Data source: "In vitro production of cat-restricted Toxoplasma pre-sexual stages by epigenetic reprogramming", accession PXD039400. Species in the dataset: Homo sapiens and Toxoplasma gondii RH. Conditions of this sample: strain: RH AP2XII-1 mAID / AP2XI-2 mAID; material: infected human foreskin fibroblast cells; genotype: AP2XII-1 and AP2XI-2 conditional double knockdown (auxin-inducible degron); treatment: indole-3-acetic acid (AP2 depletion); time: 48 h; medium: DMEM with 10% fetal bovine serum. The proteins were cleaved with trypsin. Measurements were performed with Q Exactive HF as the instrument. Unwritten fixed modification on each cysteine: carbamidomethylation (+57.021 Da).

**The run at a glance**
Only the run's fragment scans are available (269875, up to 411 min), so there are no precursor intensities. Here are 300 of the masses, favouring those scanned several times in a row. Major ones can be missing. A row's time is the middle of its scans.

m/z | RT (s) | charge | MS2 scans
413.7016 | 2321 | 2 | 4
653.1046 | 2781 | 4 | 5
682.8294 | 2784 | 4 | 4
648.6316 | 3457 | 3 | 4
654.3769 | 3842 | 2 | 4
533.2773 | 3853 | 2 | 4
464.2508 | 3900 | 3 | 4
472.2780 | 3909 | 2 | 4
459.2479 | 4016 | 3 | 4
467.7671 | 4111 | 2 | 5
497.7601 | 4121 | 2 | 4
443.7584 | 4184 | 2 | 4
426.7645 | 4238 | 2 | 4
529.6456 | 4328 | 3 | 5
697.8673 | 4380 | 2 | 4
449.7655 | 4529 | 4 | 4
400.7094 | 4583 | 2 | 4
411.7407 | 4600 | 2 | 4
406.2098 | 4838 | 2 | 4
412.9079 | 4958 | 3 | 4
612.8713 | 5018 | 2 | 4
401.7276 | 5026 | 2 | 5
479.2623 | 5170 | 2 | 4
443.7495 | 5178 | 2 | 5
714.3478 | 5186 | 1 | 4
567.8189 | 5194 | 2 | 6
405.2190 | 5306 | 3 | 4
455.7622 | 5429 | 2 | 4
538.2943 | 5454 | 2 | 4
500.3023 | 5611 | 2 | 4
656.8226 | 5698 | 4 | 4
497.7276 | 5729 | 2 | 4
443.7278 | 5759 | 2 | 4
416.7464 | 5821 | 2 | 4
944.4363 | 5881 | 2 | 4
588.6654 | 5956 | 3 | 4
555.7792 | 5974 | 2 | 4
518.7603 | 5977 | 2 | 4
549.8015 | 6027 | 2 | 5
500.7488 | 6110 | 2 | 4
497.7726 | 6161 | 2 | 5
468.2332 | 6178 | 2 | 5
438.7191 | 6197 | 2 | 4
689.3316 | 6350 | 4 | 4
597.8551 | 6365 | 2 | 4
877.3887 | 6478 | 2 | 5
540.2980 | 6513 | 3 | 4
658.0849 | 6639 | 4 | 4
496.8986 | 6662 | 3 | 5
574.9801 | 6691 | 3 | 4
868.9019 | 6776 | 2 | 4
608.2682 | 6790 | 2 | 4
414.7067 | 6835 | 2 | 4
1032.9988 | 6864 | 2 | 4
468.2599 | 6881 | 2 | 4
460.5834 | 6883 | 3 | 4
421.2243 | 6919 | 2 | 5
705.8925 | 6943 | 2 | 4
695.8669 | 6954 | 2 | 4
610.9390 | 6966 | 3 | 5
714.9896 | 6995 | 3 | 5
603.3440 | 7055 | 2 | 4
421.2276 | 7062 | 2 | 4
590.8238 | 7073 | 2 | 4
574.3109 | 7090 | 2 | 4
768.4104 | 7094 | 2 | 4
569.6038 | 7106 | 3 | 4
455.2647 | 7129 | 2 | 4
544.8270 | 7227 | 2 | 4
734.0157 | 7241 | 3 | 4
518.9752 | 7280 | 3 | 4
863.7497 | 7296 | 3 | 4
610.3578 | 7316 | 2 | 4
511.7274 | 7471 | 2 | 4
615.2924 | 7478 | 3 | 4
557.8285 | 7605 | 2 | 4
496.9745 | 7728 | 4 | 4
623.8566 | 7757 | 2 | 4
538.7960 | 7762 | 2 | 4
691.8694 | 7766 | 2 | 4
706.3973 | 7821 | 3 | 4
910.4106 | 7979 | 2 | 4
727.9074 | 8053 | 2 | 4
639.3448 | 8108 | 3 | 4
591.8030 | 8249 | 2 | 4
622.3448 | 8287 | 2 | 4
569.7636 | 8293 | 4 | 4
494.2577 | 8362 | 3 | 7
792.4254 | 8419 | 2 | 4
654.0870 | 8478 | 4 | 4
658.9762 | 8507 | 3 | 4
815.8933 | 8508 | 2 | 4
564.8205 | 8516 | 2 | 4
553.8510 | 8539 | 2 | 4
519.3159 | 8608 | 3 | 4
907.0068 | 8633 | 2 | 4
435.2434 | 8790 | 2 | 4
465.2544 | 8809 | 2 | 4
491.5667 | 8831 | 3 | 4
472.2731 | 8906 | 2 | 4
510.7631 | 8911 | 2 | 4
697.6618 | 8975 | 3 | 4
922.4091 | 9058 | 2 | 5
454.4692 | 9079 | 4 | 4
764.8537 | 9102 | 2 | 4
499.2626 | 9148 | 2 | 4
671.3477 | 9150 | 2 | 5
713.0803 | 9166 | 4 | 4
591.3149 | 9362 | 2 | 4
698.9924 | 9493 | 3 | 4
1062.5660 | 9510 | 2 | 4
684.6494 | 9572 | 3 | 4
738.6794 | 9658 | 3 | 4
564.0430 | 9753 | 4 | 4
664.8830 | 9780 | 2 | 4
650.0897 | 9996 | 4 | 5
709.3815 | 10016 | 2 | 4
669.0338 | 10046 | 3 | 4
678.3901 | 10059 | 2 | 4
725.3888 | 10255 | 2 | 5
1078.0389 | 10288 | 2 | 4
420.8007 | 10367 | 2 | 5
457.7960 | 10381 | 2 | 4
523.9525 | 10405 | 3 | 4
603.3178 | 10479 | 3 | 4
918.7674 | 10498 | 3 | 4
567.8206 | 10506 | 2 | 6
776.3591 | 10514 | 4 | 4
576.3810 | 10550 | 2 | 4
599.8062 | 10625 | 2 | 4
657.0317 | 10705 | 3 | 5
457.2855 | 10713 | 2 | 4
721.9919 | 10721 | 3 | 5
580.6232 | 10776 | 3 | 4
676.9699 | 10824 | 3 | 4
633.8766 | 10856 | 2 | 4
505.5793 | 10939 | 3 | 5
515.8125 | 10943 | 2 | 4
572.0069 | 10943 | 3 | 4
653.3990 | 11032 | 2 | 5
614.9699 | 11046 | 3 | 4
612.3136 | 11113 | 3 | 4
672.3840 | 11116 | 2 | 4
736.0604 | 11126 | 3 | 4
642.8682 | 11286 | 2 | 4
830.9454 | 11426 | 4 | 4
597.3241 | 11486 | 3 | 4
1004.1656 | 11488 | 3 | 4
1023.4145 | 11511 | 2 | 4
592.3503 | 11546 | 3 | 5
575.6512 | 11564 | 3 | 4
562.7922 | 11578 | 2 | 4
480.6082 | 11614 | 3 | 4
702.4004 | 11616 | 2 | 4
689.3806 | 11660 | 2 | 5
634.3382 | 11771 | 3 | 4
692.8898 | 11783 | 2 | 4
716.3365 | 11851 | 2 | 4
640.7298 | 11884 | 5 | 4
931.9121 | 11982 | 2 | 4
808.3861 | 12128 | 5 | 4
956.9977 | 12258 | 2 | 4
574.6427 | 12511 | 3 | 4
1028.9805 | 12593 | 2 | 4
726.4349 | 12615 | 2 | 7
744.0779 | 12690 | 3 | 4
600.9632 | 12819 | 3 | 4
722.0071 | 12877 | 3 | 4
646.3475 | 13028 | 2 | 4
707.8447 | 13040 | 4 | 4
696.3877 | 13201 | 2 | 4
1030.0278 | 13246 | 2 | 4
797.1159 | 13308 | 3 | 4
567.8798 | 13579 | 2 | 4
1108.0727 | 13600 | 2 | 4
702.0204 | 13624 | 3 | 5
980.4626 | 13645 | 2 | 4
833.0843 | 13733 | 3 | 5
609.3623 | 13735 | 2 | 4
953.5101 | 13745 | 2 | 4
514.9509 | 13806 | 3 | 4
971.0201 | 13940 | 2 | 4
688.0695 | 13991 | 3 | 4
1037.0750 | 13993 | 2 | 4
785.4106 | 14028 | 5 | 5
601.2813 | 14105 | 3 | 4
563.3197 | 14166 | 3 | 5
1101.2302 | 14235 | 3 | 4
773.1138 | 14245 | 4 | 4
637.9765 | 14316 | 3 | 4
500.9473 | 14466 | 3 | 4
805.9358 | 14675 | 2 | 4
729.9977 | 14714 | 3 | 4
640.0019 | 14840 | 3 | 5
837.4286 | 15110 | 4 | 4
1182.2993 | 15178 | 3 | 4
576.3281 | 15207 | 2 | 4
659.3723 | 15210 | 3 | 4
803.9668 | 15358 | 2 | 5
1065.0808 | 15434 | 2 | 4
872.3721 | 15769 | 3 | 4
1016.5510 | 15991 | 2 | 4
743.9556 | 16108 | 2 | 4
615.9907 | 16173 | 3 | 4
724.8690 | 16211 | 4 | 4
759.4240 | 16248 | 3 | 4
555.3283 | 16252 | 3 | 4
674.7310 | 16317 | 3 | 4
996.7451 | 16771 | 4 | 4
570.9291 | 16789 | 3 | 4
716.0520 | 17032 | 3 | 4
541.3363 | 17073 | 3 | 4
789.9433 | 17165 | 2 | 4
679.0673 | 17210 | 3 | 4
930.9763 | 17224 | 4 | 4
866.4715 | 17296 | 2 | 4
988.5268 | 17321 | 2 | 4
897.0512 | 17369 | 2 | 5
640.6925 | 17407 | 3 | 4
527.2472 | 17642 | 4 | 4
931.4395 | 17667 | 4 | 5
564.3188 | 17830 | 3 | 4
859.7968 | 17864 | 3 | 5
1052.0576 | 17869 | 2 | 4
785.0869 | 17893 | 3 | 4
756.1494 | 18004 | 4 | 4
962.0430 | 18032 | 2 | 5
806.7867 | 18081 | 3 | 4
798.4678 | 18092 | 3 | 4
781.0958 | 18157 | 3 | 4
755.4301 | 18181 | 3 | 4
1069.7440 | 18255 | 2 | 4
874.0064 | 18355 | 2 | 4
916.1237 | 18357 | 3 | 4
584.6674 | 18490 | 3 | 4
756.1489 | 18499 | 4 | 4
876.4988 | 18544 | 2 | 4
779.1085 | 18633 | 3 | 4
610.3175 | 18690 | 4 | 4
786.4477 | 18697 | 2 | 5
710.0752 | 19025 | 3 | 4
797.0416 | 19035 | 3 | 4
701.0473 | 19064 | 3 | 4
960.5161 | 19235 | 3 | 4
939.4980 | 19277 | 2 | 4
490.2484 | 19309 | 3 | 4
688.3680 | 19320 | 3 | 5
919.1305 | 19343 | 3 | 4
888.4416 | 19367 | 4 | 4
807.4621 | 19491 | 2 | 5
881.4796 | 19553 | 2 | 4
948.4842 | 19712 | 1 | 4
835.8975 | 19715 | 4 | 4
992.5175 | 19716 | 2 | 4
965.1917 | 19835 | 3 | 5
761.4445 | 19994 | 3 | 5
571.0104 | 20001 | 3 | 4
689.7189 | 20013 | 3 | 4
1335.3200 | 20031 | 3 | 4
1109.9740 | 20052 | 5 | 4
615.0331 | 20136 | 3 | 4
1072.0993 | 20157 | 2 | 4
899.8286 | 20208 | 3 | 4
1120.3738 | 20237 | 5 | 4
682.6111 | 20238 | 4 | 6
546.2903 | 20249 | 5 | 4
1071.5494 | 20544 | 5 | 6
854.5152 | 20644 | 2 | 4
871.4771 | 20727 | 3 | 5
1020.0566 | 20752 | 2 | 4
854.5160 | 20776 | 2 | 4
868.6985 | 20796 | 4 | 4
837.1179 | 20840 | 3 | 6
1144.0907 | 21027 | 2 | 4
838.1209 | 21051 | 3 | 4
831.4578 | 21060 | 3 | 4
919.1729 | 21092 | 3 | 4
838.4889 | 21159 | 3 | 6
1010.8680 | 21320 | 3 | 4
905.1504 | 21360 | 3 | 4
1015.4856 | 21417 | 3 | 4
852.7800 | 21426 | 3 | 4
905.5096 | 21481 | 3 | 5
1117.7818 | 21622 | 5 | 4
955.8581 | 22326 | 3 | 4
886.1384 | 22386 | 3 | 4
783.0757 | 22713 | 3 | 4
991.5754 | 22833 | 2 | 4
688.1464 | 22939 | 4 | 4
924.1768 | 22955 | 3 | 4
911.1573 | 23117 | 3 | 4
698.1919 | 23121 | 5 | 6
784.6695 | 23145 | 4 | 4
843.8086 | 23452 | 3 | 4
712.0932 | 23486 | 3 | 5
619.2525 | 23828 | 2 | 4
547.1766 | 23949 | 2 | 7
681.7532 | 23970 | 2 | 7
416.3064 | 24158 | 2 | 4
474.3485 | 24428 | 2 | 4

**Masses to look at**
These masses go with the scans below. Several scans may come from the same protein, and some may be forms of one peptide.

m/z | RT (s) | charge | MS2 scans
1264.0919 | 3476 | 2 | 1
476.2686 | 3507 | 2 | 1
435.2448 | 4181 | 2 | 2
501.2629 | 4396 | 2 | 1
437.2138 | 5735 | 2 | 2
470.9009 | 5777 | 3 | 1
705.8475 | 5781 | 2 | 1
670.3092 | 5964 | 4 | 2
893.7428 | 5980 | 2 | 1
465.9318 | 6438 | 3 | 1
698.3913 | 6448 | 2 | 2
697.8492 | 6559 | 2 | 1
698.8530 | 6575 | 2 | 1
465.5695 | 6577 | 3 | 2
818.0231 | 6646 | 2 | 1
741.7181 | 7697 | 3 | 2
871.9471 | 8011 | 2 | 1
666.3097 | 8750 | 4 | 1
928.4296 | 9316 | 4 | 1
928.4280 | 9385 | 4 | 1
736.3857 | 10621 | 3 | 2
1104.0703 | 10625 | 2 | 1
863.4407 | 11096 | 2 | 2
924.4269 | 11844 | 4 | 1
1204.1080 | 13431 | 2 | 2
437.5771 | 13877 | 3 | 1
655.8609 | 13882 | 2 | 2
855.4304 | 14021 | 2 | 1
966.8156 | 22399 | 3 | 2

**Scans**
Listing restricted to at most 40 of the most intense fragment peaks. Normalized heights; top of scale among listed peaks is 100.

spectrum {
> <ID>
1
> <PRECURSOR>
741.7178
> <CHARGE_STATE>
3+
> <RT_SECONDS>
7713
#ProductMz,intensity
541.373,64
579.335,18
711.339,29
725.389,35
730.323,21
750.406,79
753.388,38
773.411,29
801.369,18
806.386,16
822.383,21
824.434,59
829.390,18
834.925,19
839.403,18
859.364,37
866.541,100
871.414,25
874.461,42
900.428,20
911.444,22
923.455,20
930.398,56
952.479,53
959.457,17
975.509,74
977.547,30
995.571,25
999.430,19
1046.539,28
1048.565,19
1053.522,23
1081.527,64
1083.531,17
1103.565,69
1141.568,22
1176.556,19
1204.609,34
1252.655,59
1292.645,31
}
Putative peptide: LPDRDGVAQEM(ox)EPIDPLALK [90%]
Source protein: Putative aminopeptidase N (TGRH88_044150, A0A7J6K0L4, Toxoplasma gondii)
Marked peaks:
y5: 541.373
y8: 866.541
y9: 995.571
b7: 753.388
b8: 824.434
b9: 952.479
b10: 1081.527
y19-H2O(2+): 1046.539
a7: 725.389

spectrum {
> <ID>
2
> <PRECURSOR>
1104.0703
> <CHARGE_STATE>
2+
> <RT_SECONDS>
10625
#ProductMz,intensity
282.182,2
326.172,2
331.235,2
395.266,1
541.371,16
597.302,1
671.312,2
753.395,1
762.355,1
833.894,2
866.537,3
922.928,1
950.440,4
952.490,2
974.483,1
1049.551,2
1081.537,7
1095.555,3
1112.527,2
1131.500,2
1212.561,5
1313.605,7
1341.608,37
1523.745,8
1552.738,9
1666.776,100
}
Relative to scan 1, this peptide measures about 16.01 Da lighter. Shared peaks include scan 1's b7, b9, b10, y5 and y8.
Putative peptide: LPDRDGVAQEMEPIDPLALK [90%]
Source protein: Putative aminopeptidase N (TGRH88_044150, A0A7J6K0L4, Toxoplasma gondii)
Marked peaks:
y3: 331.235
y5: 541.371
y8: 866.537
b3: 326.172
b5: 597.302
b7: 753.395
b9: 952.490
b10: 1081.537
b11: 1212.561
b12: 1341.608
b12(2+): 671.312
b15: 1666.776
b15(2+): 833.894
b18(2+): 974.483
p-NH3(2+): 1095.555
int(PLA): 282.182
int(PLAL): 395.266

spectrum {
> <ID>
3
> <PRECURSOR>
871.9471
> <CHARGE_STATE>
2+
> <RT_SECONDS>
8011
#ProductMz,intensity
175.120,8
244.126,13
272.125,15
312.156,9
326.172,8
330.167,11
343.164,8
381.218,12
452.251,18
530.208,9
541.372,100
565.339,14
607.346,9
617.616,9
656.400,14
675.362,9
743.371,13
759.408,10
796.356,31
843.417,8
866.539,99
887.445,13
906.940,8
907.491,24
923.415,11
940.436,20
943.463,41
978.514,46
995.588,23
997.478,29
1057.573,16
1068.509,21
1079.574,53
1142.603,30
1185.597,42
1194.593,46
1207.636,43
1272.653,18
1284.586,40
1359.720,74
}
Putative peptide: DGVAQEM(ox)EPIDPLALK picked at isotope +1 [90%]
Source protein: Putative aminopeptidase N (TGRH88_044150, A0A7J6K0L4, Toxoplasma gondii)
Marked peaks:
y5: 541.372
y6: 656.400
y8: 866.539
y9: 995.588
y10: 1142.603
b3: 272.125
b4: 343.164
a3: 244.126
int(PID): 326.172
int(PIDPLA): 607.346

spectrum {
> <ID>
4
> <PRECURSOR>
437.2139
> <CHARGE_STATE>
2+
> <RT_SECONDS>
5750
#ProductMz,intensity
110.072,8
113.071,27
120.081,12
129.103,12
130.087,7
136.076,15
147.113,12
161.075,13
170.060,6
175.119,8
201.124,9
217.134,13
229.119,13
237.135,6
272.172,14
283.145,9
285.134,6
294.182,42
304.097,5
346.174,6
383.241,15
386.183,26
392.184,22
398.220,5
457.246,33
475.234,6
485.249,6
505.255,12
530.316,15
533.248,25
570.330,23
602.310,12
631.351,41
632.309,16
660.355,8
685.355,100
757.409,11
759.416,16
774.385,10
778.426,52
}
Putative peptide: GMDLYFK [99%]
Source protein: Putative aminopeptidase N (TGRH88_044150, A0A7J6K0L4, Toxoplasma gondii)
Marked peaks:
y1: 147.113
y2: 294.182
y3: 457.246
y4: 570.330
y5: 685.355
b3: 304.097
y1-H2O: 129.103
y1-NH3: 130.087
a2: 161.075
int(DLY): 392.184
imm F: 120.081
imm Y: 136.076

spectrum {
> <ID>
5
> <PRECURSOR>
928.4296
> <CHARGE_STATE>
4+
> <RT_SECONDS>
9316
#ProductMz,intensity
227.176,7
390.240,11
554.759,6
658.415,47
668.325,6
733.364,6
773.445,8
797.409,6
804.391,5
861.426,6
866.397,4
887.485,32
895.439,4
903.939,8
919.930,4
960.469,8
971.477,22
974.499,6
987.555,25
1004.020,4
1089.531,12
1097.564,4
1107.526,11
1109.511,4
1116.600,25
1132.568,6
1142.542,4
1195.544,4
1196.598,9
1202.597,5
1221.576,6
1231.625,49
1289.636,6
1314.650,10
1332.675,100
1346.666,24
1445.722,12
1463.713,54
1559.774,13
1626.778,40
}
Putative peptide: QFAEDSGPM(ox)AHPIRPETYIAM(ox)DNFYTATVYDK [60%] or another sequence or form [40%]
Source protein: Putative aminopeptidase N (TGRH88_044150, A0A7J6K0L4, Toxoplasma gondii), if the peptide is right
Marked peaks:
y7: 797.409
y8: 960.469
y9: 1107.526
y10: 1221.576
y9-H2O: 1089.531

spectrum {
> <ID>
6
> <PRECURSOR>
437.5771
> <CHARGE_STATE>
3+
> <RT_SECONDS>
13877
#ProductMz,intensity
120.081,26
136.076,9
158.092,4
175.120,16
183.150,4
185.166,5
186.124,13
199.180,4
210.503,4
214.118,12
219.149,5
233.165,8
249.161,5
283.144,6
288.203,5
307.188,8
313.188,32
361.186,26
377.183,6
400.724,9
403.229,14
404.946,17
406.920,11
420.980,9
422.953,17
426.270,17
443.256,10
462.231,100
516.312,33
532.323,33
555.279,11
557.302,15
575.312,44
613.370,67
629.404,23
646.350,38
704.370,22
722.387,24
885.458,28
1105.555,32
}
Putative peptide: NVVLYFLTGER [99%]
Source protein: Putative aminopeptidase N (TGRH88_044150, A0A7J6K0L4, Toxoplasma gondii)
Marked peaks:
y1: 175.120
y3: 361.186
y4: 462.231
y5: 575.312
y6: 722.387
y7: 885.458
b2: 214.118
b3: 313.188
b4: 426.270
y1-NH3: 158.092
y5-H2O: 557.302
y6-H2O: 704.370
a2: 186.124
imm F: 120.081
imm Y: 136.076

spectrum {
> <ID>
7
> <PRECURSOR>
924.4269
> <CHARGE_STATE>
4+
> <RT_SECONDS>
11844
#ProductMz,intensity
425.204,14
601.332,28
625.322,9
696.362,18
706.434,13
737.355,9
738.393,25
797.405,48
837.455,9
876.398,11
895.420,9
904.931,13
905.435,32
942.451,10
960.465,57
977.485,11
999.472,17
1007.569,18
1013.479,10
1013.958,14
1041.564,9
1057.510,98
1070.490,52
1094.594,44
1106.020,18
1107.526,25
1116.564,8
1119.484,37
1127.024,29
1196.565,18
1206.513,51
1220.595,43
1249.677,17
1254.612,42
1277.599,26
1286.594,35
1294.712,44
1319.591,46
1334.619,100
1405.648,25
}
Putative peptide: QFAEDSGPM(ox)AHPIRPETYIAMDNFYTATVYDK [50%] or QFAEDSGPMAHPIRPETYIAM(ox)DNFYTATVYDK [10%] or another sequence or form [40%]
Source protein: Putative aminopeptidase N (TGRH88_044150, A0A7J6K0L4, Toxoplasma gondii), if the peptide is right
Marked peaks (best match):
y3: 425.204
y5: 625.322
y6: 696.362
y7: 797.405
y8: 960.465
y9: 1107.526
y21(2+): 1254.612
y8-H2O: 942.451
y11-NH3: 1319.591
b18-H2O(2+): 1013.479
b18-NH3(2+): 1013.958
b19-NH3(2+): 1070.490
b20-NH3(2+): 1106.020

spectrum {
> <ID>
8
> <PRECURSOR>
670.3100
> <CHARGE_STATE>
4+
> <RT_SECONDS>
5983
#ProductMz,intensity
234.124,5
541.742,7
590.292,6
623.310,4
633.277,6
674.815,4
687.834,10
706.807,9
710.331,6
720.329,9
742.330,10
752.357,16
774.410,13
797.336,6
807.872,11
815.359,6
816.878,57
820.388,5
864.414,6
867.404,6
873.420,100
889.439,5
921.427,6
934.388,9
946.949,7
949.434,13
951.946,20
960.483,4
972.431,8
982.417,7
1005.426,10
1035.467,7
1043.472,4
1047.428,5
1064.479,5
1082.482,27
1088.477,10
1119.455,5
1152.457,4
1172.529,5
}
Putative peptide: VKHEQTDEDIAFLM(ox)AHDSDDFAK [90%]
Source protein: Putative aminopeptidase N (TGRH88_044150, A0A7J6K0L4, Toxoplasma gondii)
Marked peaks:
y7: 797.336
y8: 934.388
y9: 1005.426
y10: 1152.457
y11(2+): 633.277
y12(2+): 706.807
y13(2+): 742.330
b9: 1082.482
b9(2+): 541.742
y12-CH4SO(2+): 674.815
y13-CH4SO(2+): 710.331
b7-H2O: 820.388
b8-H2O: 949.434
b9-H2O: 1064.479
b15-NH3(2+): 864.414

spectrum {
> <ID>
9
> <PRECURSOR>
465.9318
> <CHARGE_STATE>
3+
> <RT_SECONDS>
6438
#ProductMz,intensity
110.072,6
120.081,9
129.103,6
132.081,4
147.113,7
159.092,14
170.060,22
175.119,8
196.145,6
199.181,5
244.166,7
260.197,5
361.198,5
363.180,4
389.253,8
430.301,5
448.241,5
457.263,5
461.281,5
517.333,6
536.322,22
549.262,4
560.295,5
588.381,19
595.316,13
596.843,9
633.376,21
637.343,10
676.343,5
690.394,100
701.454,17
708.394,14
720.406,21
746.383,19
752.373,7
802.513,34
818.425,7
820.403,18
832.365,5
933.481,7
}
Putative peptide: WQAAHTLASGLLK [99%]
Source protein: Putative aminopeptidase N (TGRH88_044150, A0A7J6K0L4, Toxoplasma gondii)
Marked peaks:
y1: 147.113
y2: 260.197
y4: 430.301
y5: 517.333
y6: 588.381
y7: 701.454
y8: 802.513
y1-H2O: 129.103
y9-H2O(2+): 461.281
y12-NH3(2+): 596.843
imm H: 110.072
imm W: 159.092

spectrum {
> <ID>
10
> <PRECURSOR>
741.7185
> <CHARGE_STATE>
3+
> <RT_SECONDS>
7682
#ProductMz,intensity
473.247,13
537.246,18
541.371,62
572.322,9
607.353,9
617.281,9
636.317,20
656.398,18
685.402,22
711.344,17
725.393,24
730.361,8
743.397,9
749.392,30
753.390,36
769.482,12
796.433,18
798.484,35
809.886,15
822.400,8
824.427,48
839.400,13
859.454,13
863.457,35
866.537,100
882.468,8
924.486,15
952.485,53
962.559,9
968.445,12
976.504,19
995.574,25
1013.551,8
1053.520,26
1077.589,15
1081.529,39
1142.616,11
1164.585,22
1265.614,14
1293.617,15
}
Same precursor as scan 1. Recurring here: scan 1's b7, b8, b9, b10, y5, y8 and y9.
Putative peptide: LPDRDGVAQEM(ox)EPIDPLALK [90%]
Source protein: Putative aminopeptidase N (TGRH88_044150, A0A7J6K0L4, Toxoplasma gondii)
Marked peaks:
y5: 541.371
y6: 656.398
y7: 769.482
y8: 866.537
y9: 995.574
y10: 1142.616
b7: 753.390
b8: 824.427
b9: 952.485
b10: 1081.529
b6-H2O: 636.317
a7: 725.393
a8: 796.433
a9: 924.486

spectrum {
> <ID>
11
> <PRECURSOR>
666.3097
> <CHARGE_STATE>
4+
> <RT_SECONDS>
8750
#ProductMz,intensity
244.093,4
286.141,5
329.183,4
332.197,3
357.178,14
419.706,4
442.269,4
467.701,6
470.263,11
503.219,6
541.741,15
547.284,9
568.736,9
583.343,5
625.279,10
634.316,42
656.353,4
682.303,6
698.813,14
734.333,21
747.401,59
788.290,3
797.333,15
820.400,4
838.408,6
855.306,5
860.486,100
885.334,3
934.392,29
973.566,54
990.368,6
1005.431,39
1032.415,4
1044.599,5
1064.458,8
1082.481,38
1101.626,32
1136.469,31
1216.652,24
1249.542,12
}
Compared with scan 8, this peptide measures about 16.00 Da lighter. Shared peaks include scan 8's b9, b9(2+), y7, y8 and y9. Moved by the same mass, divided by the ion's charge: scan 8's y10 to 1136.469, y11(2+) to 625.279, y12(2+) to 698.813, y13(2+) to 734.333.
Putative peptide: VKHEQTDEDIAFLMAHDSDDFAK [90%]
Source protein: Putative aminopeptidase N (TGRH88_044150, A0A7J6K0L4, Toxoplasma gondii)
Marked peaks:
y6: 682.303
y7: 797.333
y8: 934.392
y8(2+): 467.701
y9: 1005.431
y9(2+): 503.219
y10: 1136.469
y10(2+): 568.736
y11: 1249.542
y11(2+): 625.279
y12(2+): 698.813
y13(2+): 734.333
b7: 838.408
b7(2+): 419.706
b9: 1082.481
b9(2+): 541.741
b7-H2O: 820.400
b9-H2O: 1064.458
int(IAF): 332.197
Probable second peptide in the scan: IDGAILISGISDR, 2+, precursor 665.37. Ions: b3 286.141, b4 357.178, b5 470.263, y5 547.284, b6 583.343, y6 634.316, y7 747.401, y8 860.486, y9 973.566, y10 1044.599, y11 1101.626, y12 1216.652

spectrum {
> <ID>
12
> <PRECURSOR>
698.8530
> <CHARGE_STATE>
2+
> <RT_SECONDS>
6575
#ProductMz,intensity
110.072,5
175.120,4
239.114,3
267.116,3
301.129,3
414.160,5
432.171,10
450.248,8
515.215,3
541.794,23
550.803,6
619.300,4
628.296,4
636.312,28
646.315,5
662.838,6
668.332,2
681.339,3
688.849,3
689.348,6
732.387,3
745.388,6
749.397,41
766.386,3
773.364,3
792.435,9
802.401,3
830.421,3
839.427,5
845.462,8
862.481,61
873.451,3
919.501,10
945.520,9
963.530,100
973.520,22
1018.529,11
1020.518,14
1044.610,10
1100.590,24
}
Putative peptide: MYHTLLGEAGFR picked at isotope +2 [99%]
Source protein: Putative aminopeptidase N (TGRH88_044150, A0A7J6K0L4, Toxoplasma gondii)
Marked peaks:
y1: 175.120
y4: 450.248
y6: 636.312
y7: 749.397
y8: 862.481
y9: 963.530
y10: 1100.590
y10(2+): 550.803
b3: 432.171
y8-NH3: 845.462
y9-H2O: 945.520
y10-H2O(2+): 541.794
b3-H2O: 414.160
b4-H2O: 515.215
b5-H2O: 628.296
a2: 267.116
p-H2O(2+): 688.849
int(HT): 239.114
int(YH): 301.129
imm H: 110.072
p-H2O(2+) iso1: 689.348

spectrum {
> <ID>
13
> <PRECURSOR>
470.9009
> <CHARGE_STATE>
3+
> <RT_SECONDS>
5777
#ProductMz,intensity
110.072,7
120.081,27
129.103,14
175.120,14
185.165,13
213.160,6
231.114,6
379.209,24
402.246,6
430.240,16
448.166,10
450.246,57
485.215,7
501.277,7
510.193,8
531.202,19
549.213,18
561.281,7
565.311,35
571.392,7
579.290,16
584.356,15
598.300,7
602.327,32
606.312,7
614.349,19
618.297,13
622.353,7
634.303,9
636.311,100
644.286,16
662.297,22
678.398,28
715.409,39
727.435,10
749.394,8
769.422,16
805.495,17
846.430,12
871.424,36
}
Putative peptide: M(ox)YHTLLGEAGFR [99%]
Source protein: Putative aminopeptidase N (TGRH88_044150, A0A7J6K0L4, Toxoplasma gondii)
Marked peaks:
y1: 175.120
y3: 379.209
y4: 450.246
y5: 579.290
y6: 636.311
y7: 749.394
b3: 448.166
b4: 549.213
b5: 662.297
y5-H2O: 561.281
y6-H2O: 618.297
b4-CH4SO: 485.215
b4-H2O: 531.202
b5-CH4SO: 598.300
b5-H2O: 644.286
a5: 634.303
imm H: 110.072
imm F: 120.081

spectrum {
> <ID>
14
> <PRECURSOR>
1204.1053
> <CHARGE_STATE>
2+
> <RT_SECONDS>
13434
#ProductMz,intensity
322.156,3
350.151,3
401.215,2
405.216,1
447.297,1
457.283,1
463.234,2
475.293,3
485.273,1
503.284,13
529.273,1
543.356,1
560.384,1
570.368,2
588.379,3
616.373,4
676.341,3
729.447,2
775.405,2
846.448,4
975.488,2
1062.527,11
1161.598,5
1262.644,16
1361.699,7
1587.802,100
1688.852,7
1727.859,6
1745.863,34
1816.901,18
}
Putative peptide: WYLQAGTPEVTVSEAVFQPER [99%]
Source protein: Putative aminopeptidase N (TGRH88_044150, A0A7J6K0L4, Toxoplasma gondii)
Marked peaks:
y3: 401.215
y4: 529.273
y5: 676.341
y6: 775.405
y7: 846.448
y8: 975.488
y9: 1062.527
y10: 1161.598
y11: 1262.644
y12: 1361.699
y14: 1587.802
y15: 1688.852
y16: 1745.863
y17: 1816.901
b2: 350.151
b3: 463.234
y16-H2O: 1727.859
a2: 322.156
int(YLQ): 405.216

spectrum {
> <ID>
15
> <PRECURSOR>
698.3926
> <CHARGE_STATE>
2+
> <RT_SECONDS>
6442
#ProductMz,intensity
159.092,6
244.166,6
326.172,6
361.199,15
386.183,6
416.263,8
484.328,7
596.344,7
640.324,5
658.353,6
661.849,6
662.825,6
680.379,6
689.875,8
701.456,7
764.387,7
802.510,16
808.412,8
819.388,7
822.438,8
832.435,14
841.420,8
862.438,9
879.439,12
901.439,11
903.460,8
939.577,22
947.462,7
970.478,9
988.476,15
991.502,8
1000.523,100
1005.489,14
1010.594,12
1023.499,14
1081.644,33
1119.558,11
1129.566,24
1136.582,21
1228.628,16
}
Putative peptide: WQAAHTLASGLLK [99%]
Source protein: Putative aminopeptidase N (TGRH88_044150, A0A7J6K0L4, Toxoplasma gondii)
Marked peaks:
y7: 701.456
y8: 802.510
y9: 939.577
y10: 1010.594
y11: 1081.644
b3: 386.183
b7: 808.412
b8: 879.439
b10: 1023.499
b11: 1136.582
y12-H2O(2+): 596.344
b10-H2O: 1005.489
b11-NH3: 1119.558
p-NH3(2+): 689.875
imm W: 159.092
Probable second peptide in the scan: APVEPASAVVDWR, 2+, precursor 698.87. Ions: y2 361.199, b9 822.438, y7 832.435, y9 1000.523, y10 1129.566, y11 1228.628

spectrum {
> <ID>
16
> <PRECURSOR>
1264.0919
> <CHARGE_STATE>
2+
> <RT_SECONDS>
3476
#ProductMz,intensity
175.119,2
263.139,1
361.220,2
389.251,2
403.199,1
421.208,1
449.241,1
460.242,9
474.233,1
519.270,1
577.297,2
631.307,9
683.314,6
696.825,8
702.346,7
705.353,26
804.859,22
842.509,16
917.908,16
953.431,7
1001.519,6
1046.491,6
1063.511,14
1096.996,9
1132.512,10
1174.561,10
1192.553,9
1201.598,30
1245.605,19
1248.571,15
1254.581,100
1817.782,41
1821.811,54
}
Putative peptide: VYASLSAPESEAEESRDQSEVSR picked at isotope +1 [99%]
Source protein: Putative aminopeptidase N (TGRH88_044150, A0A7J6K0L4, Toxoplasma gondii)
Marked peaks:
y1: 175.119
y3: 361.220
y5: 577.297
y6: 705.353
y9: 1063.511
y10: 1192.553
y12(2+): 696.825
y14(2+): 804.859
y16(2+): 917.908
y17(2+): 953.431
y20(2+): 1096.996
y21(2+): 1132.512
b2: 263.139
b4: 421.208
b17: 1821.811
y9-NH3: 1046.491
y10-H2O: 1174.561
y16-NH3: 1817.782
b4-H2O: 403.199
p-H2O(2+): 1254.581

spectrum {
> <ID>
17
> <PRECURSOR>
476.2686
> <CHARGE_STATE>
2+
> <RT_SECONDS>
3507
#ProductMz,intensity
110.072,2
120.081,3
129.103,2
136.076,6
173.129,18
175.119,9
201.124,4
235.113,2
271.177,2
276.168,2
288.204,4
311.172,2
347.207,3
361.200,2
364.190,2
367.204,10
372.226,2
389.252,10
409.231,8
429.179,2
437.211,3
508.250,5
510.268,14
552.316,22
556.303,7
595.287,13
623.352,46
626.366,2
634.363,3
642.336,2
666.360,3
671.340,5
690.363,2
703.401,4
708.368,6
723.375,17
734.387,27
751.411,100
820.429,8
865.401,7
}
Putative peptide: SIQAYTLR [99%]
Source protein: Putative aminopeptidase N (TGRH88_044150, A0A7J6K0L4, Toxoplasma gondii)
Marked peaks:
y1: 175.119
y2: 288.204
y3: 389.252
y4: 552.316
y5: 623.352
y6: 751.411
b2: 201.124
y2-NH3: 271.177
y3-NH3: 372.226
y6-NH3: 734.387
y6-H2O(2+): 367.204
b3-H2O: 311.172
a2: 173.129
imm Y: 136.076

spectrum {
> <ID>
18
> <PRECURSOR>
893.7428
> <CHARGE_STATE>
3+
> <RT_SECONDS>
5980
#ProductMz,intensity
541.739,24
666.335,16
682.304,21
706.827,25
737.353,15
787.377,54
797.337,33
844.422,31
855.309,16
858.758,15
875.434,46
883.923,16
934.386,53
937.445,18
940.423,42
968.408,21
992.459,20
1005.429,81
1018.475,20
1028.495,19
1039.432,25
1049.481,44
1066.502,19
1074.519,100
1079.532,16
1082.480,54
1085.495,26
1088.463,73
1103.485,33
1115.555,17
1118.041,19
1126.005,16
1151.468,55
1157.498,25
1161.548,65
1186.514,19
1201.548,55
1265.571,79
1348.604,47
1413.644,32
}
Putative peptide: VKHEQTDEDIAFLM(ox)AHDSDDFAK picked at isotope +1 [90%]
Source protein: Putative aminopeptidase N (TGRH88_044150, A0A7J6K0L4, Toxoplasma gondii)
Marked peaks:
y6: 682.304
y7: 797.337
y8: 934.386
y9: 1005.429
y11: 1265.571
b9: 1082.480
b9(2+): 541.739
b12: 1413.644
b20(2+): 1157.498
y10-CH4SO: 1088.463
y11-CH4SO: 1201.548

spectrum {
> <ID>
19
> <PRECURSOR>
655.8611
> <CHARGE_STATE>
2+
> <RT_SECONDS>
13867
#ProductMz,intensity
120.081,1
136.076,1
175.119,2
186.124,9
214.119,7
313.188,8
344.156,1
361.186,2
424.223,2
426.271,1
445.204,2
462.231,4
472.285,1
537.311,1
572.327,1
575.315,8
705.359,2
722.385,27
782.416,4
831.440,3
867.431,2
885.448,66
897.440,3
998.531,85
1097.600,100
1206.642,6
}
The same neutral mass as scan 6, at another charge and at about the same time. The peaks in common include that scan's b3, b4, y1, y3, y4, y5, y6 and y7.
Putative peptide: NVVLYFLTGER [99%]
Source protein: Putative aminopeptidase N (TGRH88_044150, A0A7J6K0L4, Toxoplasma gondii)
Marked peaks:
y1: 175.119
y3: 361.186
y4: 462.231
y5: 575.315
y6: 722.385
y7: 885.448
y8: 998.531
y9: 1097.600
b2: 214.119
b3: 313.188
b4: 426.271
y3-NH3: 344.156
y4-NH3: 445.204
y6-NH3: 705.359
y7-H2O: 867.431
a2: 186.124
int(LYF): 424.223
int(LYFL): 537.311
imm F: 120.081
imm Y: 136.076

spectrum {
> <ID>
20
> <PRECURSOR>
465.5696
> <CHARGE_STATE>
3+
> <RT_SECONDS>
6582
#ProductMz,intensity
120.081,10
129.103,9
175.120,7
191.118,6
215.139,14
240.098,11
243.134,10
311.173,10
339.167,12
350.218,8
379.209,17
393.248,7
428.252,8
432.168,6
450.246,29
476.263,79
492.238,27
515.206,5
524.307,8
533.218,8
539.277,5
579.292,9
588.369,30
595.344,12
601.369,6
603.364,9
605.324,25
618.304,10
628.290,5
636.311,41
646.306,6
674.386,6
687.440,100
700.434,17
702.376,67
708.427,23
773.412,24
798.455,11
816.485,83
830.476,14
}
Relative to scan 13, the neutral mass is about 15.99 Da lighter. Recurring here: scan 13's y1, y3, y4, y5 and y6. Shifted by that mass: scan 13's b3 to 432.168, b4 to 533.218, b5 to 646.306.
Putative peptide: MYHTLLGEAGFR [99%]
Source protein: Putative aminopeptidase N (TGRH88_044150, A0A7J6K0L4, Toxoplasma gondii)
Marked peaks:
y1: 175.120
y3: 379.209
y4: 450.246
y5: 579.292
y6: 636.311
b3: 432.168
b4: 533.218
b5: 646.306
y6-H2O: 618.304
b4-H2O: 515.206
b5-H2O: 628.290
imm F: 120.081

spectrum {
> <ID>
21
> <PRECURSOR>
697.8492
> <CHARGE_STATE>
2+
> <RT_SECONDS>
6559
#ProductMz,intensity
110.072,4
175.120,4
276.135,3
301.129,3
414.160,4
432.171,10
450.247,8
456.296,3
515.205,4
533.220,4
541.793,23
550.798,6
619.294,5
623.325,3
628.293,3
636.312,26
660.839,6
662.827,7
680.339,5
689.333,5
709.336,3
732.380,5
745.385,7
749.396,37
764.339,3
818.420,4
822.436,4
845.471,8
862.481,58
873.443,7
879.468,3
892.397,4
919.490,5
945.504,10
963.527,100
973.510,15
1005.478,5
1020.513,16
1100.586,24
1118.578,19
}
The same neutral mass as scan 20, at another charge and at about the same time. The peaks in common include that scan's b3, b4, y1, y4 and y6.
Putative peptide: MYHTLLGEAGFR [99%]
Source protein: Putative aminopeptidase N (TGRH88_044150, A0A7J6K0L4, Toxoplasma gondii)
Marked peaks:
y1: 175.120
y4: 450.247
y6: 636.312
y7: 749.396
y8: 862.481
y9: 963.527
y10: 1100.586
y10(2+): 550.798
b3: 432.171
b4: 533.220
y10-H2O(2+): 541.793
y11-H2O(2+): 623.325
b3-H2O: 414.160
b4-H2O: 515.205
b5-H2O: 628.293
p-NH3(2+): 689.333
int(AGF): 276.135
int(YH): 301.129
imm H: 110.072

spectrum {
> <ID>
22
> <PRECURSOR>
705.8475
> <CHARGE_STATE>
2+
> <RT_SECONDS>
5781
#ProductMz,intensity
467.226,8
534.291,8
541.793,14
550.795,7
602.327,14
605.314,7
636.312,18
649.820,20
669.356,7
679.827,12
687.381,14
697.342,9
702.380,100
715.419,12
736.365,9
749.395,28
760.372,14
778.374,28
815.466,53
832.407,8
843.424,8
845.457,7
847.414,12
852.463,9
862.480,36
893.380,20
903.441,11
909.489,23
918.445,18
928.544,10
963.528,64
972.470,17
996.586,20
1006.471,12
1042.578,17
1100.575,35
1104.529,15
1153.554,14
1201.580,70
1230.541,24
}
Relative to scan 21, the neutral mass is about 16.00 Da heavier. Recurring here: scan 21's y6, y7, y8, y9, y10 and y10(2+).
Putative peptide: M(ox)YHTLLGEAGFR [99%]
Source protein: Putative aminopeptidase N (TGRH88_044150, A0A7J6K0L4, Toxoplasma gondii)
Marked peaks:
y6: 636.312
y7: 749.395
y8: 862.480
y9: 963.528
y10: 1100.575
y10(2+): 550.795
b7: 832.407
y8-NH3: 845.457
y10-H2O(2+): 541.793
p-NH3(2+): 697.342
Probable second peptide in the scan: GALQNIIPASTGAAK, 2+, precursor 706.40. Ions: y6 534.291, y8 702.380, y9 815.466, y10 928.544

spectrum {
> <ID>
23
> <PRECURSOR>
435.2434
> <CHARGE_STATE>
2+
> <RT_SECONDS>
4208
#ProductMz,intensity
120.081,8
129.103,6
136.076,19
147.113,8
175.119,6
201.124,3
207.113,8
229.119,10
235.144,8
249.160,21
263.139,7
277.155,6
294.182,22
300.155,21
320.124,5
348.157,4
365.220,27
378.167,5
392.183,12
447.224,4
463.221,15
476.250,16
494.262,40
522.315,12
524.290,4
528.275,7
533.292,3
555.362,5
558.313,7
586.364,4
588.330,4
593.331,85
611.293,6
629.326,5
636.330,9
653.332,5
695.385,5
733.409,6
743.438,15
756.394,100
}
Putative peptide: IYVEAFK [99%]
Source protein: Putative aminopeptidase N (TGRH88_044150, A0A7J6K0L4, Toxoplasma gondii)
Marked peaks:
y1: 147.113
y2: 294.182
y3: 365.220
y4: 494.262
y5: 593.331
y6: 756.394
b2: 277.155
y1-H2O: 129.103
y4-H2O: 476.250
a2: 249.160
int(VE-CO): 201.124
int(VE): 229.119
int(YV-CO): 235.144
int(YV): 263.139
int(VEA): 300.155
int(EAF): 348.157
int(YVE): 392.183
int(VEAF): 447.224
int(YVEA): 463.221
imm F: 120.081
imm Y: 136.076

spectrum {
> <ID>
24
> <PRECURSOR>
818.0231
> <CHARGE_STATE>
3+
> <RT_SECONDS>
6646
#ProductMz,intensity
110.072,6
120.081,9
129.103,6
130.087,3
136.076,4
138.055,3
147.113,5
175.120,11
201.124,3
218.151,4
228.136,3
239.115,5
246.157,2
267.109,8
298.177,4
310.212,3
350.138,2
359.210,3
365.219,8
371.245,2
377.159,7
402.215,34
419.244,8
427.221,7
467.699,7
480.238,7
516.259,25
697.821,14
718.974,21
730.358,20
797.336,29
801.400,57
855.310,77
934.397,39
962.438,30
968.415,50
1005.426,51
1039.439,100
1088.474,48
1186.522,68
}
Putative peptide: HEQTDEDIAFLM(ox)AHDSDDFAK picked at isotope +1 [99%]
Source protein: Putative aminopeptidase N (TGRH88_044150, A0A7J6K0L4, Toxoplasma gondii)
Marked peaks:
y1: 147.113
y2: 218.151
y3: 365.219
y4: 480.238
y7: 797.336
y8: 934.397
y8(2+): 467.699
y9: 1005.426
b2: 267.109
b7: 855.310
b8: 968.415
b9: 1039.439
b10: 1186.522
y1-H2O: 129.103
y1-NH3: 130.087
y2-NH3: 201.124
y10-CH4SO: 1088.474
b3-H2O: 377.159
a2: 239.115
imm H: 110.072
imm F: 120.081

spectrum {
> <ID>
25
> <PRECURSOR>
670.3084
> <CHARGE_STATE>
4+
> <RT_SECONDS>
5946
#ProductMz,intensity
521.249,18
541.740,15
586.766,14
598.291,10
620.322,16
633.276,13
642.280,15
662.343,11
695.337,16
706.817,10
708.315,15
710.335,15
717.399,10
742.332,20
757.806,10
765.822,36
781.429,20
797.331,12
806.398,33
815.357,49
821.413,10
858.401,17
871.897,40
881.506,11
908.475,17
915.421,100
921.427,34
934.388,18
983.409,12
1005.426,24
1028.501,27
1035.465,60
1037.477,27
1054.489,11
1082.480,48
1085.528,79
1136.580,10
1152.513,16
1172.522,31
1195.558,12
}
Same precursor as scan 8. Shared peaks include scan 8's b9, b9(2+), y7, y8, y9, y11(2+), y12(2+) and y13(2+).
Putative peptide: VKHEQTDEDIAFLM(ox)AHDSDDFAK [90%]
Source protein: Putative aminopeptidase N (TGRH88_044150, A0A7J6K0L4, Toxoplasma gondii)
Marked peaks:
y7: 797.331
y8: 934.388
y9: 1005.426
y11(2+): 633.276
y12(2+): 706.817
y13(2+): 742.332
b9: 1082.480
b9(2+): 541.740
b10: 1195.558
y13-CH4SO(2+): 710.335
Probable second peptide in the scan: YTIVDDQHNDWVSCVR, 3+, precursor 669.64. Ions: y4 521.249, y5 620.322, y6 806.398, y7 921.427, y8 1035.465, y9 1172.522

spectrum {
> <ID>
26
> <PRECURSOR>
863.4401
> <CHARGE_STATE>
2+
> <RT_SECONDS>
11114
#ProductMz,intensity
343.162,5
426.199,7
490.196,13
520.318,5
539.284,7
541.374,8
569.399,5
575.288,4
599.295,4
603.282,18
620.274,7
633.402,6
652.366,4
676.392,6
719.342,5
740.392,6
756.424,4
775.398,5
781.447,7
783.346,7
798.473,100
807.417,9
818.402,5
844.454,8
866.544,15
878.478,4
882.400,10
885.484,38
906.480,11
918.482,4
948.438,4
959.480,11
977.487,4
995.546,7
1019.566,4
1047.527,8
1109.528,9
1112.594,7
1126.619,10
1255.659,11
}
Putative peptide: DGVAQEMEPIDPLALK [90%]
Source protein: Putative aminopeptidase N (TGRH88_044150, A0A7J6K0L4, Toxoplasma gondii)
Marked peaks:
y5: 541.374
y8: 866.544
y10: 1126.619
y11: 1255.659
b4: 343.162

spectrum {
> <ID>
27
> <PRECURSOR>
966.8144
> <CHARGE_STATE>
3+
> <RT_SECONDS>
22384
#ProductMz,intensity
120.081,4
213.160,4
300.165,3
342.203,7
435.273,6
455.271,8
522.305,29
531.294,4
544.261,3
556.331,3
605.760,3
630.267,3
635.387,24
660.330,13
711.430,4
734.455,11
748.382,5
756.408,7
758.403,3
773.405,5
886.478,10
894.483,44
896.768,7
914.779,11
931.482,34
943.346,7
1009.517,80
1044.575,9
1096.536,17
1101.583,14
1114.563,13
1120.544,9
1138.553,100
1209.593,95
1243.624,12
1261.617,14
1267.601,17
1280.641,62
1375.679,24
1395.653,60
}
Putative peptide: VLELTEAEQTFELDAAEDCVLSFLR [99%]
Source protein: Putative aminopeptidase N (TGRH88_044150, A0A7J6K0L4, Toxoplasma gondii)
Marked peaks:
y3: 435.273
y4: 522.305
y5: 635.387
y6: 734.455
y7: 894.483
y8: 1009.517
y9: 1138.553
y10: 1209.593
y11: 1280.641
y12: 1395.653
b2: 213.160
b3: 342.203
b5: 556.331
b7: 756.408
b10: 1114.563
b11: 1261.617
y9-H2O: 1120.544
b10-H2O: 1096.536
b11-H2O: 1243.624
imm F: 120.081

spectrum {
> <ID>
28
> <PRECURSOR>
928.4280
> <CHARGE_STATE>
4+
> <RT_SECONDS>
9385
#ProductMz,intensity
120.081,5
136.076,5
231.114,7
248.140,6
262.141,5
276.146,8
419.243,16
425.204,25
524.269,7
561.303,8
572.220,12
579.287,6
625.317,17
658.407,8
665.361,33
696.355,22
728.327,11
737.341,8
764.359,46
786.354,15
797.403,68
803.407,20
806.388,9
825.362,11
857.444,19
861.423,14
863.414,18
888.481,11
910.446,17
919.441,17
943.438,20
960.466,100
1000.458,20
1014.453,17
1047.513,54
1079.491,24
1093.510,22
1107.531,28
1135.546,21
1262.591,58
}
Putative peptide: QFAEDSGPM(ox)AHPIRPETYIAM(ox)DNFYTATVYDK [90%]
Source protein: Putative aminopeptidase N (TGRH88_044150, A0A7J6K0L4, Toxoplasma gondii)
Marked peaks:
y2: 262.141
y3: 425.204
y4: 524.269
y5: 625.317
y6: 696.355
y7: 797.403
y8: 960.466
y9: 1107.531
y18(2+): 1079.491
y21(2+): 1262.591
y8-NH3: 943.438
a2: 248.140
imm F: 120.081
imm Y: 136.076

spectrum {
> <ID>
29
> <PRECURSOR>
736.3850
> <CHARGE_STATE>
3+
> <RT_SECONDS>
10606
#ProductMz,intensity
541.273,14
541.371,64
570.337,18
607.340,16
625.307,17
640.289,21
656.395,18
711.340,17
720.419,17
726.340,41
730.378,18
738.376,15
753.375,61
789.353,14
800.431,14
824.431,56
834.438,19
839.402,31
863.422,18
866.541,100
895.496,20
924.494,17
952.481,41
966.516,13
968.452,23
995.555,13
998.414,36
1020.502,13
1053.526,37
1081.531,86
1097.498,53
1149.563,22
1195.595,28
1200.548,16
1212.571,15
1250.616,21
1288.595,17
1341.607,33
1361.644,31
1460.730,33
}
The same neutral mass as scan 2, in a different charge state and at about the same time. Shared peaks include that scan's b9, b10, b11, b12, y5 and y8.
Putative peptide: LPDRDGVAQEMEPIDPLALK [90%]
Source protein: Putative aminopeptidase N (TGRH88_044150, A0A7J6K0L4, Toxoplasma gondii)
Marked peaks:
y5: 541.371
y6: 656.395
y8: 866.541
b7: 753.375
b8: 824.431
b9: 952.481
b10: 1081.531
b10(2+): 541.273
b11: 1212.571
b12: 1341.607
a9: 924.494
p-H2O(3+): 730.378

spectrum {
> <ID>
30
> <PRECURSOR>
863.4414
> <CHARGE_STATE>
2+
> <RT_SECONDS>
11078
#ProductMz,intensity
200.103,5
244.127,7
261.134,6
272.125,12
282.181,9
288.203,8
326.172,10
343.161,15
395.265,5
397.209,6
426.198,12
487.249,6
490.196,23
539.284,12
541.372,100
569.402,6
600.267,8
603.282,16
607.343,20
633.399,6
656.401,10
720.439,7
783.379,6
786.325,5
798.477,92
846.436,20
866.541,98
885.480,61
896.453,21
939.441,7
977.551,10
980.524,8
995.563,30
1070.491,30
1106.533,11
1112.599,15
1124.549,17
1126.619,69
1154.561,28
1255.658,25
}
Same precursor as scan 26. Shared peaks include that scan's b4, y5, y8, y10 and y11.
Putative peptide: DGVAQEMEPIDPLALK [99%]
Source protein: Putative aminopeptidase N (TGRH88_044150, A0A7J6K0L4, Toxoplasma gondii)
Marked peaks:
y5: 541.372
y6: 656.401
y8: 866.541
y9: 995.563
y10: 1126.619
y11: 1255.658
b3: 272.125
b4: 343.161
b6: 600.267
b10: 1070.491
y9-H2O: 977.551
a3: 244.127
int(AQ): 200.103
int(PLA): 282.181
int(PID): 326.172
int(PLAL): 395.265
int(DPLA): 397.209
int(PIDPLA): 607.343

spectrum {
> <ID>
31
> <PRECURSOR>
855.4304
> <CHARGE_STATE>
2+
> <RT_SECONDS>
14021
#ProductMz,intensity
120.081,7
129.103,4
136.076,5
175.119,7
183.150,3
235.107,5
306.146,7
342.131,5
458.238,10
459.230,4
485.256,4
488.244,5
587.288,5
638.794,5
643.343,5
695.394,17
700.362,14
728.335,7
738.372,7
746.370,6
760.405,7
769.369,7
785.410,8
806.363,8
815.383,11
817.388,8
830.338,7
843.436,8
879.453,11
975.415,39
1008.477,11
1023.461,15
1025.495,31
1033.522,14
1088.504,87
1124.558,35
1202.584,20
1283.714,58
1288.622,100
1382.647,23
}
Putative peptide: YAALSILCDIEGPER picked at isotope +3 [99%]
Source protein: Putative aminopeptidase N (TGRH88_044150, A0A7J6K0L4, Toxoplasma gondii)
Marked peaks:
y1: 175.119
y4: 458.238
y5: 587.288
y6: 700.362
y7: 815.383
y8: 975.415
y9: 1088.504
y11: 1288.622
b2: 235.107
b3: 306.146
b5-H2O: 488.244
imm Y: 136.076

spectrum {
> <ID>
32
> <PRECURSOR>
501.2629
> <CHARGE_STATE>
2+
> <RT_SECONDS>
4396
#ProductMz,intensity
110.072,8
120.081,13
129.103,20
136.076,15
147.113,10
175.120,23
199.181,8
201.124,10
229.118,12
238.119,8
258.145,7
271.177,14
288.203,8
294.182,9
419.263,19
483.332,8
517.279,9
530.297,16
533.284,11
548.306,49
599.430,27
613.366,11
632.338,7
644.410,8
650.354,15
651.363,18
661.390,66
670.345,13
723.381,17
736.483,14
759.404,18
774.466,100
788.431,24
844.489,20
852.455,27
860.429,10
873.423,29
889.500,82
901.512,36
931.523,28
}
Putative peptide: KGMDLYFK [90%]
Source protein: Putative aminopeptidase N (TGRH88_044150, A0A7J6K0L4, Toxoplasma gondii)
Marked peaks:
y1: 147.113
y2: 294.182
y7: 873.423
y1-H2O: 129.103
imm F: 120.081
imm Y: 136.076

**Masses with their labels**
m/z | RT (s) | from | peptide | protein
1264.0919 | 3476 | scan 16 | VYASLSAPESEAEESRDQSEVSR picked at isotope +1 | Putative aminopeptidase N (A0A7J6K0L4)
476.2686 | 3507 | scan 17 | SIQAYTLR | Putative aminopeptidase N (A0A7J6K0L4)
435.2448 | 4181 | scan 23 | IYVEAFK | Putative aminopeptidase N (A0A7J6K0L4)
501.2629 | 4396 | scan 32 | KGMDLYFK | Putative aminopeptidase N (A0A7J6K0L4)
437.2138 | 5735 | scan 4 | GMDLYFK | Putative aminopeptidase N (A0A7J6K0L4)
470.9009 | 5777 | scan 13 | M(ox)YHTLLGEAGFR | Putative aminopeptidase N (A0A7J6K0L4)
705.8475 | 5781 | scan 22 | M(ox)YHTLLGEAGFR | Putative aminopeptidase N (A0A7J6K0L4)
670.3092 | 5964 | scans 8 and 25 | VKHEQTDEDIAFLM(ox)AHDSDDFAK | Putative aminopeptidase N (A0A7J6K0L4)
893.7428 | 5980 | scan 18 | VKHEQTDEDIAFLM(ox)AHDSDDFAK picked at isotope +1 | Putative aminopeptidase N (A0A7J6K0L4)
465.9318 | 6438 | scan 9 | WQAAHTLASGLLK | Putative aminopeptidase N (A0A7J6K0L4)
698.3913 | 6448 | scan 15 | WQAAHTLASGLLK | Putative aminopeptidase N (A0A7J6K0L4)
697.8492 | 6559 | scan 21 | MYHTLLGEAGFR | Putative aminopeptidase N (A0A7J6K0L4)
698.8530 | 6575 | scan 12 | MYHTLLGEAGFR picked at isotope +2 | Putative aminopeptidase N (A0A7J6K0L4)
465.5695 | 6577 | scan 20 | MYHTLLGEAGFR | Putative aminopeptidase N (A0A7J6K0L4)
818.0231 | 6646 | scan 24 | HEQTDEDIAFLM(ox)AHDSDDFAK picked at isotope +1 | Putative aminopeptidase N (A0A7J6K0L4)
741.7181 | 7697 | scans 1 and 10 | LPDRDGVAQEM(ox)EPIDPLALK | Putative aminopeptidase N (A0A7J6K0L4)
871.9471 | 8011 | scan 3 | DGVAQEM(ox)EPIDPLALK picked at isotope +1 | Putative aminopeptidase N (A0A7J6K0L4)
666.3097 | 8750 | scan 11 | VKHEQTDEDIAFLMAHDSDDFAK | Putative aminopeptidase N (A0A7J6K0L4)
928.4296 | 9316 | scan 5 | QFAEDSGPM(ox)AHPIRPETYIAM(ox)DNFYTATVYDK (uncertain) | Putative aminopeptidase N (A0A7J6K0L4), if the peptide is right
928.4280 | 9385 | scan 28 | QFAEDSGPM(ox)AHPIRPETYIAM(ox)DNFYTATVYDK | Putative aminopeptidase N (A0A7J6K0L4)
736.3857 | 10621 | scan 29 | LPDRDGVAQEMEPIDPLALK | Putative aminopeptidase N (A0A7J6K0L4)
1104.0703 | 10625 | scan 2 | LPDRDGVAQEMEPIDPLALK | Putative aminopeptidase N (A0A7J6K0L4)
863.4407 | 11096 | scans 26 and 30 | DGVAQEMEPIDPLALK | Putative aminopeptidase N (A0A7J6K0L4)
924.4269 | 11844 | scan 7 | QFAEDSGPM(ox)AHPIRPETYIAMDNFYTATVYDK (uncertain) | Putative aminopeptidase N (A0A7J6K0L4), if the peptide is right
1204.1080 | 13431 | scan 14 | WYLQAGTPEVTVSEAVFQPER | Putative aminopeptidase N (A0A7J6K0L4)
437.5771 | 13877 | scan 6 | NVVLYFLTGER | Putative aminopeptidase N (A0A7J6K0L4)
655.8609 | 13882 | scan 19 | NVVLYFLTGER | Putative aminopeptidase N (A0A7J6K0L4)
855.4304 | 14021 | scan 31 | YAALSILCDIEGPER picked at isotope +3 | Putative aminopeptidase N (A0A7J6K0L4)
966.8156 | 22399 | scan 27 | VLELTEAEQTFELDAAEDCVLSFLR | Putative aminopeptidase N (A0A7J6K0L4)

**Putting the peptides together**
- Scans 1, 2, 3, 4, 6, 8, 9, 10, 11, 12, 13, 14, 15, 16, 17, 18, 19, 20, 21, 22, 23, 24, 25, 26, 27, 28, 29, 30, 31 and 32: 16 peptides of Putative aminopeptidase N (TGRH88_044150, A0A7J6K0L4, Toxoplasma gondii). These scans cover residues 890-921, 928-947, 977-997, 1044-1068, 1076-1111, 1133-1139, 1150-1177, 1198-1220, 1225-1235 and 1257-1271 of its 1419 residues. Scans 5 and 7 may belong here too.